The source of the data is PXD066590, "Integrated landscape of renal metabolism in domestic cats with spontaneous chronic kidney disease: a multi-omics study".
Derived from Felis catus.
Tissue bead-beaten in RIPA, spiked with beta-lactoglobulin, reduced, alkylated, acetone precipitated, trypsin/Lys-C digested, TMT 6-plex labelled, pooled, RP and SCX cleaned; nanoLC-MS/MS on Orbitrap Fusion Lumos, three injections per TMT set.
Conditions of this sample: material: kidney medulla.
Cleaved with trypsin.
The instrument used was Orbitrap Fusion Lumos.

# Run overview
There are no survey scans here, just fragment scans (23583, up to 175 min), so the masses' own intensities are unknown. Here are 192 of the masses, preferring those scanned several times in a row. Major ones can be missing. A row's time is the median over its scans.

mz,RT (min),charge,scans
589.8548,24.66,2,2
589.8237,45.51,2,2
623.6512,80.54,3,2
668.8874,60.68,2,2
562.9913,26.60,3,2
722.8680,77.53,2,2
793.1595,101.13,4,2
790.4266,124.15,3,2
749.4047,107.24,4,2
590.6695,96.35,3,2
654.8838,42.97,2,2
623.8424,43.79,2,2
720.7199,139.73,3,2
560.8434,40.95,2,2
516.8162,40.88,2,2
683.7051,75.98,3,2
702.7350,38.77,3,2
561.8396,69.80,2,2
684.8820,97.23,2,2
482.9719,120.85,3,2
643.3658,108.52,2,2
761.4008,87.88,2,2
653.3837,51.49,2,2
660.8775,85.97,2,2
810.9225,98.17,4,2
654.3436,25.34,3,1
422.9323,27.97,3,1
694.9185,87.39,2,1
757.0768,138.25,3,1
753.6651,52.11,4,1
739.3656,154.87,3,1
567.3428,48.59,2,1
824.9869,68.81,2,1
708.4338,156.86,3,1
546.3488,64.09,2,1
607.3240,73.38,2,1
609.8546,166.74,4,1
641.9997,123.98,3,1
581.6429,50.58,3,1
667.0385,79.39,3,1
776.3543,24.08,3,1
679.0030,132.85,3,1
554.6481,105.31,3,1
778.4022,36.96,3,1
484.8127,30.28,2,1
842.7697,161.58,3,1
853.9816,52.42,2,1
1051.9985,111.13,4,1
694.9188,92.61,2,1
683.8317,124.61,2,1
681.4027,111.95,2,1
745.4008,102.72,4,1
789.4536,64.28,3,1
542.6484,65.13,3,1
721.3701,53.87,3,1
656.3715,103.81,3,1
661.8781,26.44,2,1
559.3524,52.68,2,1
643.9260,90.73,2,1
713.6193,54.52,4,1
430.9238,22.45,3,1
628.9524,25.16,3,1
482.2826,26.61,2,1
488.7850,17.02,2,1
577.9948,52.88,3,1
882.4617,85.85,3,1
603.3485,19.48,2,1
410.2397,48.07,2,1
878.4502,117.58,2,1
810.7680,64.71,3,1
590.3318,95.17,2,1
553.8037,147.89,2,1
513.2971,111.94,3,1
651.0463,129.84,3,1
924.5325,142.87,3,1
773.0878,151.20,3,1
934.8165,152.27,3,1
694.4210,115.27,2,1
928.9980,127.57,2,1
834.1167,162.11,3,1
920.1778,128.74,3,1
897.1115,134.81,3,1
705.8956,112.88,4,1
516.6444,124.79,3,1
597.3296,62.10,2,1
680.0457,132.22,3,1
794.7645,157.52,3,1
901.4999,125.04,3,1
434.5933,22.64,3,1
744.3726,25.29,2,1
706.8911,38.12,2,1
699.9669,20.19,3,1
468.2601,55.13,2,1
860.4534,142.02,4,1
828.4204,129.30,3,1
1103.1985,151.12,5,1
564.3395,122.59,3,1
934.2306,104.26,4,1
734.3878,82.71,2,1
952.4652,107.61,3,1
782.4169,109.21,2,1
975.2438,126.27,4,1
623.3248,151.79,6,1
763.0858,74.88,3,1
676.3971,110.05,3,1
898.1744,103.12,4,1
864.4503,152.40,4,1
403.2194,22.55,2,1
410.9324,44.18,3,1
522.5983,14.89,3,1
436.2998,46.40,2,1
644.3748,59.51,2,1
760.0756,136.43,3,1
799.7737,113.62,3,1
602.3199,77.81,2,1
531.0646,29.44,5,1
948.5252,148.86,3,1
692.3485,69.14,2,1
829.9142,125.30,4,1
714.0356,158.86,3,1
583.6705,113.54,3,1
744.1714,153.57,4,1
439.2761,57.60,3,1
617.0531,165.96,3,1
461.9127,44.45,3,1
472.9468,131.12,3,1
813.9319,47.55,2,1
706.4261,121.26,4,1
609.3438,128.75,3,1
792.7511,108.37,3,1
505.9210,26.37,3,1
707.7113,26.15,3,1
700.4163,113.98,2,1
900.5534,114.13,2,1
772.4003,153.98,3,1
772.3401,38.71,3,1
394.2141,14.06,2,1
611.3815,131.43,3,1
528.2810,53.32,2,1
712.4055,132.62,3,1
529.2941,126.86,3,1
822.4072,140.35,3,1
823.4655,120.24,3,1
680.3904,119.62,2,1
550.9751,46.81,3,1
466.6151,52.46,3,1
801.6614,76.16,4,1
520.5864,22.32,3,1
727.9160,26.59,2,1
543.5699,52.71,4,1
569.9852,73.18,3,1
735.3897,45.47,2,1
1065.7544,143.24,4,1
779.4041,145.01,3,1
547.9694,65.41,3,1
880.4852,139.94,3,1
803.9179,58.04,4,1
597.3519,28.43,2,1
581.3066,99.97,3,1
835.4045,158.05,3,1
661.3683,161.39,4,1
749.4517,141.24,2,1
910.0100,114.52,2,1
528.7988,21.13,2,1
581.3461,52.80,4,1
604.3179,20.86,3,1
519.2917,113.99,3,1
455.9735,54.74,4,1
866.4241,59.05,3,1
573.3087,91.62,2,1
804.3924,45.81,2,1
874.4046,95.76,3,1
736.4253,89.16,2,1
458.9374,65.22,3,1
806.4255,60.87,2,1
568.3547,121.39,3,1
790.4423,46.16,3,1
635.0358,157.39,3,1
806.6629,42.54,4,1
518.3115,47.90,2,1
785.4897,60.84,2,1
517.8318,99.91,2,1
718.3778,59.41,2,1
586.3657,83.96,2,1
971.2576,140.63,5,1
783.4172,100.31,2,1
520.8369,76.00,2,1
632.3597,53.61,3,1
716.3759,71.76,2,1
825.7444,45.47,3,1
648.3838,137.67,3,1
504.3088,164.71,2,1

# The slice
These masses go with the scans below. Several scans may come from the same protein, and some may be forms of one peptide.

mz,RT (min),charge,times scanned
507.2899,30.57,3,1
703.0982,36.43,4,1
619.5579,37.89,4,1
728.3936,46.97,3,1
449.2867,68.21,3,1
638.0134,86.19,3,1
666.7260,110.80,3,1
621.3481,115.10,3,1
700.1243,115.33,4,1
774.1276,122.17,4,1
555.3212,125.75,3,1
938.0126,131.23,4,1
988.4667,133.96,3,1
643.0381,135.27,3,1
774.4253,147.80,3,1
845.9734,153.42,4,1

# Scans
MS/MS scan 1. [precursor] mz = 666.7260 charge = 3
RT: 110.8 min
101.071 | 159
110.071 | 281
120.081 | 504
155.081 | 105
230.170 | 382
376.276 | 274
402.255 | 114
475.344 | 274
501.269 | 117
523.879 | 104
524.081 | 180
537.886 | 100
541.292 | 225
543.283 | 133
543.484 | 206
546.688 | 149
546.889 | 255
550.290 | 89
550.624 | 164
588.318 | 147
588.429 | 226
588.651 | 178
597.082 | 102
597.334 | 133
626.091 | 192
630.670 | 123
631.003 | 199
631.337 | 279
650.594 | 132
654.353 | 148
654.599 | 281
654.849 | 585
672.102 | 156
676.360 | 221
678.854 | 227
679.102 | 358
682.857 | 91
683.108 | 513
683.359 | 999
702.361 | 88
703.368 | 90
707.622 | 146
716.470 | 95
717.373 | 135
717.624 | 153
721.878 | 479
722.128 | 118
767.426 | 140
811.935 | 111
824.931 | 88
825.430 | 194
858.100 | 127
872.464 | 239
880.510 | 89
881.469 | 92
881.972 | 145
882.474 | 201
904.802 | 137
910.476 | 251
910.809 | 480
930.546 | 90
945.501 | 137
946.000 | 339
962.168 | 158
Matched peaks: 376.276: y1 +K[TMT6plex], 475.344: y2 +V, 588.429: y3 +L, 402.255: b2 +[TMT6plex]-AT, 767.426: b7, 880.510: b8 +L, 230.170: tag ion
Suggested sequence: [TMT6plex]-ATPGPGGLSGGESLLVK[TMT6plex] (0.90)

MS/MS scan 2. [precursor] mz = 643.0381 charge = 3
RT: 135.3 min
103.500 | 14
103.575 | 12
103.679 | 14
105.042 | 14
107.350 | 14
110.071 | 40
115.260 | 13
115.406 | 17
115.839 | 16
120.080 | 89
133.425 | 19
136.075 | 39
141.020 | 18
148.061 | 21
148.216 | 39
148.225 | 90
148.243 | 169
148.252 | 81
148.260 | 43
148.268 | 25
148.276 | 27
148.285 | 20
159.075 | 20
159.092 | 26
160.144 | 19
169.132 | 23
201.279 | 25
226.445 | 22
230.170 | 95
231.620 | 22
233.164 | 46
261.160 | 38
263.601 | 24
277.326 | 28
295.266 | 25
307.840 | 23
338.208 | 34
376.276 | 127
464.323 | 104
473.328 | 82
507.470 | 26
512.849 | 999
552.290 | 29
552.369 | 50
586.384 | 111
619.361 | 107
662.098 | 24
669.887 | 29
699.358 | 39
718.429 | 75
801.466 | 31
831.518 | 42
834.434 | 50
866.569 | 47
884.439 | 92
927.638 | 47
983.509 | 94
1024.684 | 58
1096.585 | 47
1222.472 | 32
Matched peaks: 376.276: y1 +K[TMT6plex], 718.429: y4 +GER, 831.518: y5 +L, 983.509: b5, 1096.585: b6 +L, 136.075: Imm-Y, 159.092: Imm-W, 230.170: tag ion
Suggested sequence: [TMT6plex]-M[Oxidation]RTYWLLGERK[TMT6plex] (0.45)

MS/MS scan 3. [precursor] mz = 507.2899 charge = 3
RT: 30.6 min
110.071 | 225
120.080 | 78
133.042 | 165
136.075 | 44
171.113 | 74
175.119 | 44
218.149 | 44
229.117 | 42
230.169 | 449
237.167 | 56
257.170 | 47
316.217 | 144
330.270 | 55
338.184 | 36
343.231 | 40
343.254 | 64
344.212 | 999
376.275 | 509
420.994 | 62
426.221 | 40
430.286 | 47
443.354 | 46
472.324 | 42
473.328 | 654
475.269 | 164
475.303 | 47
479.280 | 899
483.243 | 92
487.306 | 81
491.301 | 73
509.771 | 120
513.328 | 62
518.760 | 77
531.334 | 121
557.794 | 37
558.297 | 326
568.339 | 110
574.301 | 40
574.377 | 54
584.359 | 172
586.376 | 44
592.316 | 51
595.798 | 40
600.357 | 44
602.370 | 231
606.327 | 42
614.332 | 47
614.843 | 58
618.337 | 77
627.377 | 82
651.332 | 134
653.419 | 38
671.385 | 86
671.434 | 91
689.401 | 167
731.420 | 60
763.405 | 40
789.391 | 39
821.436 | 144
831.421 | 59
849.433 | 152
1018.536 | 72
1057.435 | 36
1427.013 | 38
Matched peaks: 376.275: y1 +K[TMT6plex], 473.328: y2 +P, 237.167: y2²⁺, 574.377: y3 +T, 671.434: y4 +P, 343.254: b1 +[TMT6plex]-L, 430.286: b2 +S, 531.334: b3 +T, 602.370: b4 +A, 689.401: b5 +S, 849.433: b6 +C[Carbamidomethyl], 653.419: y4-H2O, 584.359: b4-H2O, 671.385: b5-H2O, 831.421: b6-H2O, 821.436: a6, 133.042: Imm-C(cam), 230.169: tag ion
Suggested sequence: [TMT6plex]-LSTASC[Carbamidomethyl]PTPK[TMT6plex] (0.99)

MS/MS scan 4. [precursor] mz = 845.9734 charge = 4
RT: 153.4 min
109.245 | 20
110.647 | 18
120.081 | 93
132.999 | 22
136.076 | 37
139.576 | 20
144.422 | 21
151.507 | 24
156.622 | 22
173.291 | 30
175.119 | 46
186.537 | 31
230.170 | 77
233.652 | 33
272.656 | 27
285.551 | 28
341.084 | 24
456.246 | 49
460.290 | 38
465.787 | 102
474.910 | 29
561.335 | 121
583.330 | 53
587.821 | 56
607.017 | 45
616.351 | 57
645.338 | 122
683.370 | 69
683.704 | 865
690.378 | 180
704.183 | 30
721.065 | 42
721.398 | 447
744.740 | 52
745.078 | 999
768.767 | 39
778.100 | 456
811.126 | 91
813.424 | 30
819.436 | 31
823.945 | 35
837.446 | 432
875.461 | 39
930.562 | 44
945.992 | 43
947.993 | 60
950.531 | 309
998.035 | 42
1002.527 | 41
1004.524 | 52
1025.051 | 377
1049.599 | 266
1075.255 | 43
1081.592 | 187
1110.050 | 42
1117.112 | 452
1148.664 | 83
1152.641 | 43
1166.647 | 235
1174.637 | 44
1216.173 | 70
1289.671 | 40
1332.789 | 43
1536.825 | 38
Matched peaks: 175.119: y1 +R, 460.290: y4 +ATL, 561.335: y5 +T, 690.378: y6 +E, 837.446: y7 +F, 950.531: y8 +L, 1049.599: y9 +V, 1148.664: y10 +V, 1332.789: y12 +LA, 930.562: b4, 465.787: b4²⁺, 1174.637: b6 +ED, 587.821: b6²⁺, 1289.671: b7 +D, 645.338: b7²⁺, 583.330: b9³⁺ +K[TMT6plex]T, 616.351: b10³⁺ +V, 1025.051: b12²⁺ +SD, 683.704: b12³⁺, 1081.592: b13²⁺ +L, 721.398: b13³⁺, 1117.112: b14²⁺ +A, 745.078: b14³⁺, 1166.647: b15²⁺ +V, 778.100: b15³⁺, 1216.173: b16²⁺ +V, 811.126: b16³⁺, 272.656: y5-NH3²⁺, 819.436: y7-H2O, 1152.641: y19-H2O²⁺, 120.081: Imm-F, 230.170: tag ion
Suggested sequence: [TMT6plex]-VK[TMT6plex]EDEDDK[TMT6plex]TVSDLAVVLFETATLR (0.99)

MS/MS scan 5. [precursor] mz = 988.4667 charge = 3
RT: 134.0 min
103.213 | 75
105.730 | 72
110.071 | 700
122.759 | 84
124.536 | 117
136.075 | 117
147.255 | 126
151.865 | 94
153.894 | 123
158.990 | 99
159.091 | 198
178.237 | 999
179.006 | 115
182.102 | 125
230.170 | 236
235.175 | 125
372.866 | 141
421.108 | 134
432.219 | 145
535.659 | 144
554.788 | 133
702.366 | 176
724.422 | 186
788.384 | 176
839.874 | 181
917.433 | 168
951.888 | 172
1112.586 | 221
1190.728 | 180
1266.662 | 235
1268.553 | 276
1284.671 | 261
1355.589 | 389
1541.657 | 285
Matched peaks: 432.219: y4, 788.384: y8, 917.433: y9 +E, 1268.553: y12 +GYM, 1355.589: y13 +S, 1541.657: y14 +W, 839.874: y15²⁺ +H, 724.422: b4, 1112.586: b8, 1284.671: b10 +AT, 1266.662: b10-H2O, 702.366: b11-H2O²⁺, 110.071: Imm-H, 136.075: Imm-Y, 159.091: Imm-W, 230.170: tag ion
Suggested sequence: [TMT6plex]-IYFAGTETATHWSGYMEGAVEAGER with an M+1 precursor (0.90)

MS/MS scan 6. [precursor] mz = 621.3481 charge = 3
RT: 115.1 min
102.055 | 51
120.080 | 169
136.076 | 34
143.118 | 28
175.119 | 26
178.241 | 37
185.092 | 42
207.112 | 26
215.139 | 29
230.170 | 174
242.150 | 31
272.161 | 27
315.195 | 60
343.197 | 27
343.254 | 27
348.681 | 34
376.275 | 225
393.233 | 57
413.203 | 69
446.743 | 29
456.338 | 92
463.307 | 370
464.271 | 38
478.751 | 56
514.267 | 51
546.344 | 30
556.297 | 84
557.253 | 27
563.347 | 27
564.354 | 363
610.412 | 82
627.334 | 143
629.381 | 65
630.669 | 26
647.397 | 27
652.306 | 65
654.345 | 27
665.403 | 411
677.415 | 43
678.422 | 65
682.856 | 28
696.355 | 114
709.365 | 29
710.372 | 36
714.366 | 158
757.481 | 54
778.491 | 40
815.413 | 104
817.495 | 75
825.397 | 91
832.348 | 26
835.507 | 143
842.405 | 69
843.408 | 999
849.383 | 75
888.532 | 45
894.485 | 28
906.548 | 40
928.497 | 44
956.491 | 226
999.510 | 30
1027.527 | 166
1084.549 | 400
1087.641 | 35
Matched peaks: 376.275: y1 +K[TMT6plex], 463.307: y2 +S, 564.354: y3 +T, 665.403: y4 +T, 778.491: y5 +L, 835.507: y6 +G, 906.548: y7 +A, 393.233: b1 +[TMT6plex]-Y, 556.297: b2 +Y, 627.334: b3 +A, 714.366: b4 +S, 843.408: b5 +E, 956.491: b6 +I, 1027.527: b7 +A, 1084.549: b8 +G, 546.344: y3-H2O, 647.397: y4-H2O, 817.495: y6-H2O, 888.532: y7-H2O, 696.355: b4-H2O, 825.397: b5-H2O, 815.413: a5, 928.497: a6, 215.139: LT internal, 242.150: IAG internal, 272.161: GLT internal, 343.197: AGLT internal, 102.055: Imm-E, 136.076: Imm-Y, 230.170: tag ion
Suggested sequence: [TMT6plex]-YYASEIAGLTTSK[TMT6plex] (0.99)

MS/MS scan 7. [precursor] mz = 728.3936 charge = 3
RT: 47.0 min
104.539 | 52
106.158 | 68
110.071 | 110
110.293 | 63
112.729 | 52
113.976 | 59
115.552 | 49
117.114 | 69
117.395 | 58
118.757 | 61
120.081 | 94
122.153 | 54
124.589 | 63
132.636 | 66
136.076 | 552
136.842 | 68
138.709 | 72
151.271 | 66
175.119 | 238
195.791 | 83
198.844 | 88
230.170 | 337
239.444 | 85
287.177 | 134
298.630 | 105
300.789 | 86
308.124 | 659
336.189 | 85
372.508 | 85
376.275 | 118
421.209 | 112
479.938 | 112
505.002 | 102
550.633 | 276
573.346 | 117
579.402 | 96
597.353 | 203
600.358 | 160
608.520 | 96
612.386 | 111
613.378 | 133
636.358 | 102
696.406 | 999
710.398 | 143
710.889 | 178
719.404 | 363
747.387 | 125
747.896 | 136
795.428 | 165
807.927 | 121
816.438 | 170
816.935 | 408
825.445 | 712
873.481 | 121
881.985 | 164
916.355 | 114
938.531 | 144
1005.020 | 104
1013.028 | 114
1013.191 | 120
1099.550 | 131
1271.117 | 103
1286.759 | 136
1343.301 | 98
Matched peaks: 175.119: y1 +R, 573.346: y4 +RIE, 287.177: y4²⁺, 719.404: y10²⁺, 825.445: y12²⁺ +PD, 881.985: y13²⁺ +L, 938.531: y14²⁺ +L, 308.124: b3 +SGY, 421.209: b4 +L, 710.398: y10-H2O²⁺, 816.438: y12-H2O²⁺, 816.935: y12-NH3²⁺, 873.481: y13-NH3²⁺, 710.889: b11-H2O²⁺, 136.076: Imm-Y, 230.170: tag ion
Suggested sequence: SGYLLPDTK[TMT6plex]AYGDRIER (0.90)

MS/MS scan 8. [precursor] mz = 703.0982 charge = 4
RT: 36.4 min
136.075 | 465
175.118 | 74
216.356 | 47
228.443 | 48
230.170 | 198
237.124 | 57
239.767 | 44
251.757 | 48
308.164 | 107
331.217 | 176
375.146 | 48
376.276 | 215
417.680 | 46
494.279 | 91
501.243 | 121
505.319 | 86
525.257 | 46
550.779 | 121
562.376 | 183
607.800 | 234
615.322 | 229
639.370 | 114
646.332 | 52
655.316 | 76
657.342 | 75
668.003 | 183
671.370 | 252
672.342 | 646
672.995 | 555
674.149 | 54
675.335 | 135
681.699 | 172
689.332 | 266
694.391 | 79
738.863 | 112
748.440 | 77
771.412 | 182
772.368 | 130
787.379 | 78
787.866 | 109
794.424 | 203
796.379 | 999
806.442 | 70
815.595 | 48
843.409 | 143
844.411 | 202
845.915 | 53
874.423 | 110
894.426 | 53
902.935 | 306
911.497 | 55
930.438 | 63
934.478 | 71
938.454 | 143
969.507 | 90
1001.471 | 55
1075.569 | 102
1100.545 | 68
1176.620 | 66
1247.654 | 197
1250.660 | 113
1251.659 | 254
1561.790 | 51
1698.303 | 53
Matched peaks: 175.118: y1 +R, 615.322: y5, 308.164: y5²⁺, 672.342: y6 +G, 771.412: y7 +V, 934.478: y8 +Y, 501.243: b8²⁺, 1100.545: b9 +V, 550.779: b9²⁺, 607.800: b10²⁺ +N, 689.332: b11²⁺ +Y, 738.863: b12²⁺ +V, 796.379: b13²⁺ +D, 845.915: b14²⁺ +V, 874.423: b15²⁺ +G, 902.935: b16²⁺ +G, 938.454: b17²⁺ +A, 655.316: y6-NH3, 787.379: b13-H2O²⁺, 787.866: b13-NH3²⁺, 894.426: b16-NH3²⁺, 237.124: a2, 136.075: Imm-Y
Suggested sequence: TYTVRNEHVNYVDVGGAYVGPTQNR (0.99)

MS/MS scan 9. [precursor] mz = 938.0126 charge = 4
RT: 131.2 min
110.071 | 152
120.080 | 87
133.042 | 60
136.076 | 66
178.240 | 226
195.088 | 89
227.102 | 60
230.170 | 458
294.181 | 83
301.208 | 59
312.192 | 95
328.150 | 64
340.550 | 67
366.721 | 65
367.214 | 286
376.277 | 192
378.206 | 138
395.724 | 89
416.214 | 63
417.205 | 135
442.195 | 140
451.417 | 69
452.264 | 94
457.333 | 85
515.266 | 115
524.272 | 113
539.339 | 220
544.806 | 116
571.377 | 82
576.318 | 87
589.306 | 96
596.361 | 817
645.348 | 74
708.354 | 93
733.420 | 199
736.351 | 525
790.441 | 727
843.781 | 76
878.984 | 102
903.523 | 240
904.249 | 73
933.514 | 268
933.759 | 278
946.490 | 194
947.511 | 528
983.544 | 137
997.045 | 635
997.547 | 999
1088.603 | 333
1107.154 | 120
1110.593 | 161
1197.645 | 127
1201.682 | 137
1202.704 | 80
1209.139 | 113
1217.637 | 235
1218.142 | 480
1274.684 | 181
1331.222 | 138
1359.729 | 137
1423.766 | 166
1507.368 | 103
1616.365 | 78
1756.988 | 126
Matched peaks: 376.277: y1 +K[TMT6plex], 539.339: y2 +Y, 596.361: y3 +G, 733.420: y4 +H, 367.214: y4²⁺, 790.441: y5 +G, 395.724: y5²⁺, 903.523: y6 +I, 452.264: y6²⁺, 1088.603: y8 +GQ, 544.806: y8²⁺, 1201.682: y9 +L, 878.984: y14²⁺, 1107.154: y16²⁺ +K[TMT6plex]V, 301.208: b1 +[TMT6plex]-A, 576.318: b4 +SST, 736.351: b5 +C[Carbamidomethyl], 946.490: b7 +PL, 947.511: b13²⁺, 997.045: b14²⁺ +V, 1218.142: b18²⁺, 1274.684: b19²⁺ +I, 1331.222: b20²⁺ +L, 1359.729: b21²⁺ +G, 1423.766: b22²⁺ +Q, 1209.139: b18-H2O²⁺, 708.354: a5, 933.514: precursor-H2O⁴⁺, 933.759: precursor-NH3⁴⁺, 195.088: GH internal, 227.102: PE internal, 294.181: PLT-H2O internal, 312.192: PLT internal, 328.150: PET internal, 457.333: VK[TMT6plex] internal, 571.377: NVK[TMT6plex] internal, 110.071: Imm-H, 120.080: Imm-F, 133.042: Imm-C(cam), 136.076: Imm-Y, 230.170: tag ion, 997.547: b14²⁺ iso1
Suggested sequence: [TMT6plex]-ASSTC[Carbamidomethyl]PLTFENVK[TMT6plex]VPETN[Deamidated]ILGQIGHGYK[TMT6plex] (0.85)

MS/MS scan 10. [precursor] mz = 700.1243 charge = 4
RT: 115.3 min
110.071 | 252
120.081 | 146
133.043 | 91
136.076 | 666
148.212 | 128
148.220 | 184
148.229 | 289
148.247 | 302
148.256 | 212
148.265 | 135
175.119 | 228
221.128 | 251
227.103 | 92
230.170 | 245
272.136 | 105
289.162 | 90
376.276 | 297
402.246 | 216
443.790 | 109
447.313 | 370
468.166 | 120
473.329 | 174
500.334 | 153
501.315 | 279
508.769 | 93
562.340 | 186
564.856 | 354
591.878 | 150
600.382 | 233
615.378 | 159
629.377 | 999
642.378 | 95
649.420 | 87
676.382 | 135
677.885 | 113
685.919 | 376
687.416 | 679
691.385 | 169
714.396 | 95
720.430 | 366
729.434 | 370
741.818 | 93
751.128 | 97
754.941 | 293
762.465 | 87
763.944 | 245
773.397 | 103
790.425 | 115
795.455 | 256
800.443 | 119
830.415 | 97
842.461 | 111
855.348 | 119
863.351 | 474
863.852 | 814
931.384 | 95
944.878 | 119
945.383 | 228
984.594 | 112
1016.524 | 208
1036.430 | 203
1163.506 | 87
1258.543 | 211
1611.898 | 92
Matched peaks: 376.276: y1 +K[TMT6plex], 447.313: y2 +A, 562.340: y3 +D, 676.382: y4 +N, 790.425: y5 +N, 1016.524: y7 +PE, 508.769: y7²⁺, 443.790: b4²⁺, 500.334: b5²⁺ +L, 564.856: b6²⁺ +E, 629.377: b7²⁺ +E, 685.919: b8²⁺ +I, 729.434: b9²⁺ +S, 773.397: y5-NH3, 720.430: b9-H2O²⁺, 800.443: b10-H2O²⁺, 133.043: Imm-C(cam), 136.076: Imm-Y, 230.170: tag ion
Suggested sequence: [TMT6plex]-AK[TMT6plex]EVLEEISC[Carbamidomethyl]YPENNDAK[TMT6plex] with an M+1 precursor (0.99)

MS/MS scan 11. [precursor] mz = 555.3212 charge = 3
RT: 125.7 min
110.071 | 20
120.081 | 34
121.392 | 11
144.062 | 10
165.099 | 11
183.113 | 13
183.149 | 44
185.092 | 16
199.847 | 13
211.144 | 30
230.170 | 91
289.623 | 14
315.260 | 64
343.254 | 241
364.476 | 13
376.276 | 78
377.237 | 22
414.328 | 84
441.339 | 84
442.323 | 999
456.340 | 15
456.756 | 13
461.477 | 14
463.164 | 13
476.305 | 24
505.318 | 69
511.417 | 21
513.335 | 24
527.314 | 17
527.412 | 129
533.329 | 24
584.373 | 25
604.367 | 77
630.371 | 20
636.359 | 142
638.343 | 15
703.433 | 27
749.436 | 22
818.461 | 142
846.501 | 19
Matched peaks: 376.276: y1 +K[TMT6plex], 505.318: y2 +E, 636.359: y3 +M, 749.436: y4 +I, 846.501: y5 +P, 377.237: b1 +[TMT6plex]-F, 476.305: b2 +V, 533.329: b3 +G, 604.367: b4 +A, 703.433: b5 +V, 818.461: b6 +D, 120.081: Imm-F, 230.170: tag ion
Suggested sequence: [TMT6plex]-FVGAVDPIMEK[TMT6plex] (0.99)

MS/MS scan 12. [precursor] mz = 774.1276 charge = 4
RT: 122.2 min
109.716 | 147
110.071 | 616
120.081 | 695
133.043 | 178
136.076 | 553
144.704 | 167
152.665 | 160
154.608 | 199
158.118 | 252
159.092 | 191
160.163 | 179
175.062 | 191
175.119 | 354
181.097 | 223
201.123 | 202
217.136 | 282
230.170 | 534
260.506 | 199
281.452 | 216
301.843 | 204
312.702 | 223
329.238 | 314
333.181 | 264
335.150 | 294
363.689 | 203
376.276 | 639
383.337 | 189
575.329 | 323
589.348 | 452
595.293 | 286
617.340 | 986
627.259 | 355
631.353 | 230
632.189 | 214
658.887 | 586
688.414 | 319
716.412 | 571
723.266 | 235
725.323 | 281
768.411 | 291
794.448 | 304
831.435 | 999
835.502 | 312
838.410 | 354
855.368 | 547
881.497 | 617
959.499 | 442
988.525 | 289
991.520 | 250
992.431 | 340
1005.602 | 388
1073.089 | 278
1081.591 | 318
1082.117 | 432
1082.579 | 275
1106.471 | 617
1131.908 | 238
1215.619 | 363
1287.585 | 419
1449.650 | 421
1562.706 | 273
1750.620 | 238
Matched peaks: 175.119: y1 +R, 335.150: y2 +C[Carbamidomethyl], 627.259: y4 +YE, 855.368: y6 +EV, 992.431: y7 +H, 1106.471: y8 +N, 1449.650: y11 +ETL, 725.323: y11²⁺, 1562.706: y12 +I, 838.410: y13²⁺ +I, 617.340: b5, 716.412: b6 +V, 831.435: b7 +D, 959.499: b8 +Q, 1287.585: b12-H2O, 589.348: a5, 688.414: a6, 110.071: Imm-H, 133.043: Imm-C(cam), 136.076: Imm-Y
Suggested sequence: RPVTYVDQSGDSIIIETLNHEVYEC[Carbamidomethyl]R (0.99)

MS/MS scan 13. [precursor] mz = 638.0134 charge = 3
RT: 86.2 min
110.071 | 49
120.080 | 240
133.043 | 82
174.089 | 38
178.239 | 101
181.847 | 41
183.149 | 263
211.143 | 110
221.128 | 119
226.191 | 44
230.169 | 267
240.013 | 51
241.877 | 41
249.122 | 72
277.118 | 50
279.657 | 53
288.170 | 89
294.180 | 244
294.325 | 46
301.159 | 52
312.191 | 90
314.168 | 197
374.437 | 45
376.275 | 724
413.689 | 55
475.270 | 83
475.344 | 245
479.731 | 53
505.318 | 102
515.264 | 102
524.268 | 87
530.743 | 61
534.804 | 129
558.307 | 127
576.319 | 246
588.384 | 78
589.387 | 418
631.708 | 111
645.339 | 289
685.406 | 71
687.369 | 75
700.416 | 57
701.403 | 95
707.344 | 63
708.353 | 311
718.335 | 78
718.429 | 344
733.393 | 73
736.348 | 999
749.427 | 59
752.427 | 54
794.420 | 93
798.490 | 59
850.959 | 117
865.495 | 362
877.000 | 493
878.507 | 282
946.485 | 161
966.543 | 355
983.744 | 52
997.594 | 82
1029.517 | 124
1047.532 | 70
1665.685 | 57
Compared with scan 9, this peptide measures about 1837.00 Da lighter. Shared peaks include that scan's b4, b5, b7 and y1.
Matched peaks: 376.275: y1 +K[TMT6plex], 475.344: y2 +V, 589.387: y3 +N, 718.429: y4 +E, 865.495: y5 +F, 966.543: y6 +T, 475.270: b3 +[TMT6plex]-ASS, 576.319: b4 +T, 736.348: b5 +C[Carbamidomethyl], 946.485: b7 +PL, 1047.532: b8 +T, 700.416: y4-H2O, 701.403: y4-NH3, 558.307: b4-H2O, 718.335: b5-H2O, 1029.517: b8-H2O, 708.353: a5, 183.149: PL-CO internal, 211.143: PL internal, 221.128: TF-CO internal, 249.122: TF internal, 277.118: FE internal, 294.180: PLT-H2O internal, 312.191: PLT internal, 120.080: Imm-F, 133.043: Imm-C(cam), 230.169: tag ion
Suggested sequence: [TMT6plex]-ASSTC[Carbamidomethyl]PLTFENVK[TMT6plex] (0.99)

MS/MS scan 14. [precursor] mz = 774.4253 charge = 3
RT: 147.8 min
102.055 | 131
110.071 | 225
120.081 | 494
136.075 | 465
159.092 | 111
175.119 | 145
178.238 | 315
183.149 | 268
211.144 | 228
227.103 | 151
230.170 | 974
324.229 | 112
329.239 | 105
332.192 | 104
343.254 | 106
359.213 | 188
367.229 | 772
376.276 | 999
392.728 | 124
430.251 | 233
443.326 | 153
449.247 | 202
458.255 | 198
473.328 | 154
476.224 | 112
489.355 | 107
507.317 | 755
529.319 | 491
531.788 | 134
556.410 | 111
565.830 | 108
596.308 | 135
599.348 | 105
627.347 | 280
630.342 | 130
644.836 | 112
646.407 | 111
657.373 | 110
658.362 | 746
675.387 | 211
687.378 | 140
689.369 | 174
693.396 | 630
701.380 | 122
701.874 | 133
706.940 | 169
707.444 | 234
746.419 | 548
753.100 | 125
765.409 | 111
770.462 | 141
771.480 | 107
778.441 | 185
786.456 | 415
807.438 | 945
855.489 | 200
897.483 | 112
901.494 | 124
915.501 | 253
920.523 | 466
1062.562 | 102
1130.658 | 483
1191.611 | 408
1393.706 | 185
Matched peaks: 376.276: y1 +K[TMT6plex], 507.317: y2 +M, 693.396: y3 +W, 807.438: y4 +N, 920.523: y5 +L, 1130.658: y7 +PL, 565.830: y7²⁺, 786.456: b5, 915.501: b6 +E, 458.255: b6²⁺, 1062.562: b7 +F, 531.788: b7²⁺, 1191.611: b8 +E, 596.308: b8²⁺, 644.836: b9²⁺ +P, 701.380: b10²⁺ +L, 675.387: y3-H2O, 897.483: b6-H2O, 449.247: b6-H2O²⁺, 102.055: a1, 183.149: PL-CO internal, 211.144: PL internal, 227.103: EP internal, 324.229: PLL internal, 120.081: Imm-F, 159.092: Imm-W, 230.170: tag ion
Suggested sequence: EAVEK[TMT6plex]EFEPLLNWMK[TMT6plex] (0.99)

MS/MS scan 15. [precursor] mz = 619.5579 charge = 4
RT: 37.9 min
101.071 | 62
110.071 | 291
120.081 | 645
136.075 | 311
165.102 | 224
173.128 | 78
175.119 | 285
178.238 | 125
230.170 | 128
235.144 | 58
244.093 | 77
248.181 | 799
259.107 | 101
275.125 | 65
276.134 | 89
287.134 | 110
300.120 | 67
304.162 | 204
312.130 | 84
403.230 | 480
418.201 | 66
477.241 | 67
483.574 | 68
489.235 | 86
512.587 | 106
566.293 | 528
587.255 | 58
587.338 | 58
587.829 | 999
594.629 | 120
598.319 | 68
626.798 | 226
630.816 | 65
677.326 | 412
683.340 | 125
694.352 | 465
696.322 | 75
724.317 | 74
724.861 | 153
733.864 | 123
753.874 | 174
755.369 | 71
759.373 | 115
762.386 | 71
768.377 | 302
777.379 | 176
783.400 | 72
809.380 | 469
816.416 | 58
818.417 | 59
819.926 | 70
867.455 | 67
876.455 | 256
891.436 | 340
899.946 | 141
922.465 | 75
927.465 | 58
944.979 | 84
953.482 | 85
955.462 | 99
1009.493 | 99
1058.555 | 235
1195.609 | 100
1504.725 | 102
Matched peaks: 175.119: y1 +R, 304.162: y2 +E, 403.230: y3 +V, 566.293: y4 +Y, 694.352: y5 +Q, 809.380: y6 +D, 922.465: y7 +L, 1009.493: y8 +S, 816.416: b5, 953.482: b6 +H, 477.241: b6²⁺, 626.798: b9²⁺ +PSD, 418.201: b9³⁺, 683.340: b10²⁺ +I, 733.864: b11²⁺ +T, 777.379: b12²⁺ +S, 891.436: b14²⁺ +LD, 594.629: b14³⁺, 955.462: b15²⁺ +Q, 287.134: y2-NH3, 677.326: y5-NH3, 1504.725: y13-H2O, 724.861: b11-H2O²⁺, 768.377: b12-H2O²⁺, 244.093: DQ internal, 275.125: HH internal, 300.120: PSD internal, 312.130: SSH internal, 101.071: Imm-Q, 110.071: Imm-H, 120.081: Imm-F, 136.075: Imm-Y, 230.170: tag ion
Suggested sequence: [TMT6plex]-FQSSHHPSDITSLDQYVER (0.99)

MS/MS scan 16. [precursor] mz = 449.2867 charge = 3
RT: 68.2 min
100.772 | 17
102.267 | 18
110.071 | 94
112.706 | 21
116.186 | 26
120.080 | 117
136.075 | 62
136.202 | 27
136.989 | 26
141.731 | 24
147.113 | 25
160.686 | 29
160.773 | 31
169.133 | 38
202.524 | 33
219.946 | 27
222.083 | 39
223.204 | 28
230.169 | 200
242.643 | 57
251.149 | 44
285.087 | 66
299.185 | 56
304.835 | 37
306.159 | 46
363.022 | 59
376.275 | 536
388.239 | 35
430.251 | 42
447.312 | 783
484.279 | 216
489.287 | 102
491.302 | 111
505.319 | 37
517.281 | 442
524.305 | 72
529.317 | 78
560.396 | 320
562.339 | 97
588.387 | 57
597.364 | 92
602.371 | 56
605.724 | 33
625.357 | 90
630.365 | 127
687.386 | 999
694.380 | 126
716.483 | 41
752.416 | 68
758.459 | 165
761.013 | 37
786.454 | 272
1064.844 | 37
Matched peaks: 376.275: y1 +K[TMT6plex], 447.312: y2 +A, 560.396: y3 +L, 716.483: y5 +GV, 388.239: b2 +[TMT6plex]-GT, 517.281: b3 +E, 630.365: b4 +I, 687.386: b5 +G, 786.454: b6 +V, 489.287: a3, 602.371: a4, 758.459: a6, 230.169: tag ion
Suggested sequence: [TMT6plex]-GTEIGVLAK[TMT6plex] (0.99)

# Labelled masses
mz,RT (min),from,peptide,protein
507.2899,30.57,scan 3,[TMT6plex]-LSTASC[Carbamidomethyl]PTPK[TMT6plex],GPHN
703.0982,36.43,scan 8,TYTVRNEHVNYVDVGGAYVGPTQNR,MAOA
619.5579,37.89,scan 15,[TMT6plex]-FQSSHHPSDITSLDQYVER,HSP90B1
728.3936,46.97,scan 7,SGYLLPDTK[TMT6plex]AYGDRIER,HSP90B1
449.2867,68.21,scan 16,[TMT6plex]-GTEIGVLAK[TMT6plex],AK3
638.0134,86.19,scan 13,[TMT6plex]-ASSTC[Carbamidomethyl]PLTFENVK[TMT6plex],ACADSB
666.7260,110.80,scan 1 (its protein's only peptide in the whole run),[TMT6plex]-ATPGPGGLSGGESLLVK[TMT6plex],STRN4 (rests on one peptide)
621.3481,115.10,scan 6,[TMT6plex]-YYASEIAGLTTSK[TMT6plex],ACADSB
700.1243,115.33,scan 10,[TMT6plex]-AK[TMT6plex]EVLEEISC[Carbamidomethyl]YPENNDAK[TMT6plex] with an M+1 precursor,CASK
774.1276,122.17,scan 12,RPVTYVDQSGDSIIIETLNHEVYEC[Carbamidomethyl]R,MAOA
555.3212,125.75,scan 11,[TMT6plex]-FVGAVDPIMEK[TMT6plex],ASL
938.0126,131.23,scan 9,[TMT6plex]-ASSTC[Carbamidomethyl]PLTFENVK[TMT6plex]VPETN[Deamidated]ILGQIGHGYK[TMT6plex],ACADSB
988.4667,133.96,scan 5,[TMT6plex]-IYFAGTETATHWSGYMEGAVEAGER with an M+1 precursor,MAOA
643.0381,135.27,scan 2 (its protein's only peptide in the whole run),[TMT6plex]-M[Oxidation]RTYWLLGERK[TMT6plex] (only a guess),"NPR2, if the peptide is right (rests on one peptide)"
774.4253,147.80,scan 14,EAVEK[TMT6plex]EFEPLLNWMK[TMT6plex],HSP90B1
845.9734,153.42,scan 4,[TMT6plex]-VK[TMT6plex]EDEDDK[TMT6plex]TVSDLAVVLFETATLR,HSP90B1

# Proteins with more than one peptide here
- Scans 4, 7, 14 and 15: 4 peptides of Histidine kinase/HSP90-like ATPase domain-containing protein (HSP90B1, A0ABI7Y6V5). These scans cover residues 428-446, 525-539 and 617-657 of its 720 residues.
- Scans 5, 8 and 12: 3 peptides of Amine oxidase (MAOA, A0ABI7VTN5). These scans cover residues 651-675, 841-866 and 1029-1053 of its 1126 residues.
- Scans 6, 9 and 13: 3 peptides of Short/branched chain specific acyl-CoA dehydrogenase, mitochondrial (ACADSB, A0ABI7X857). These scans cover residues 293-320 and 408-420 of its 468 residues.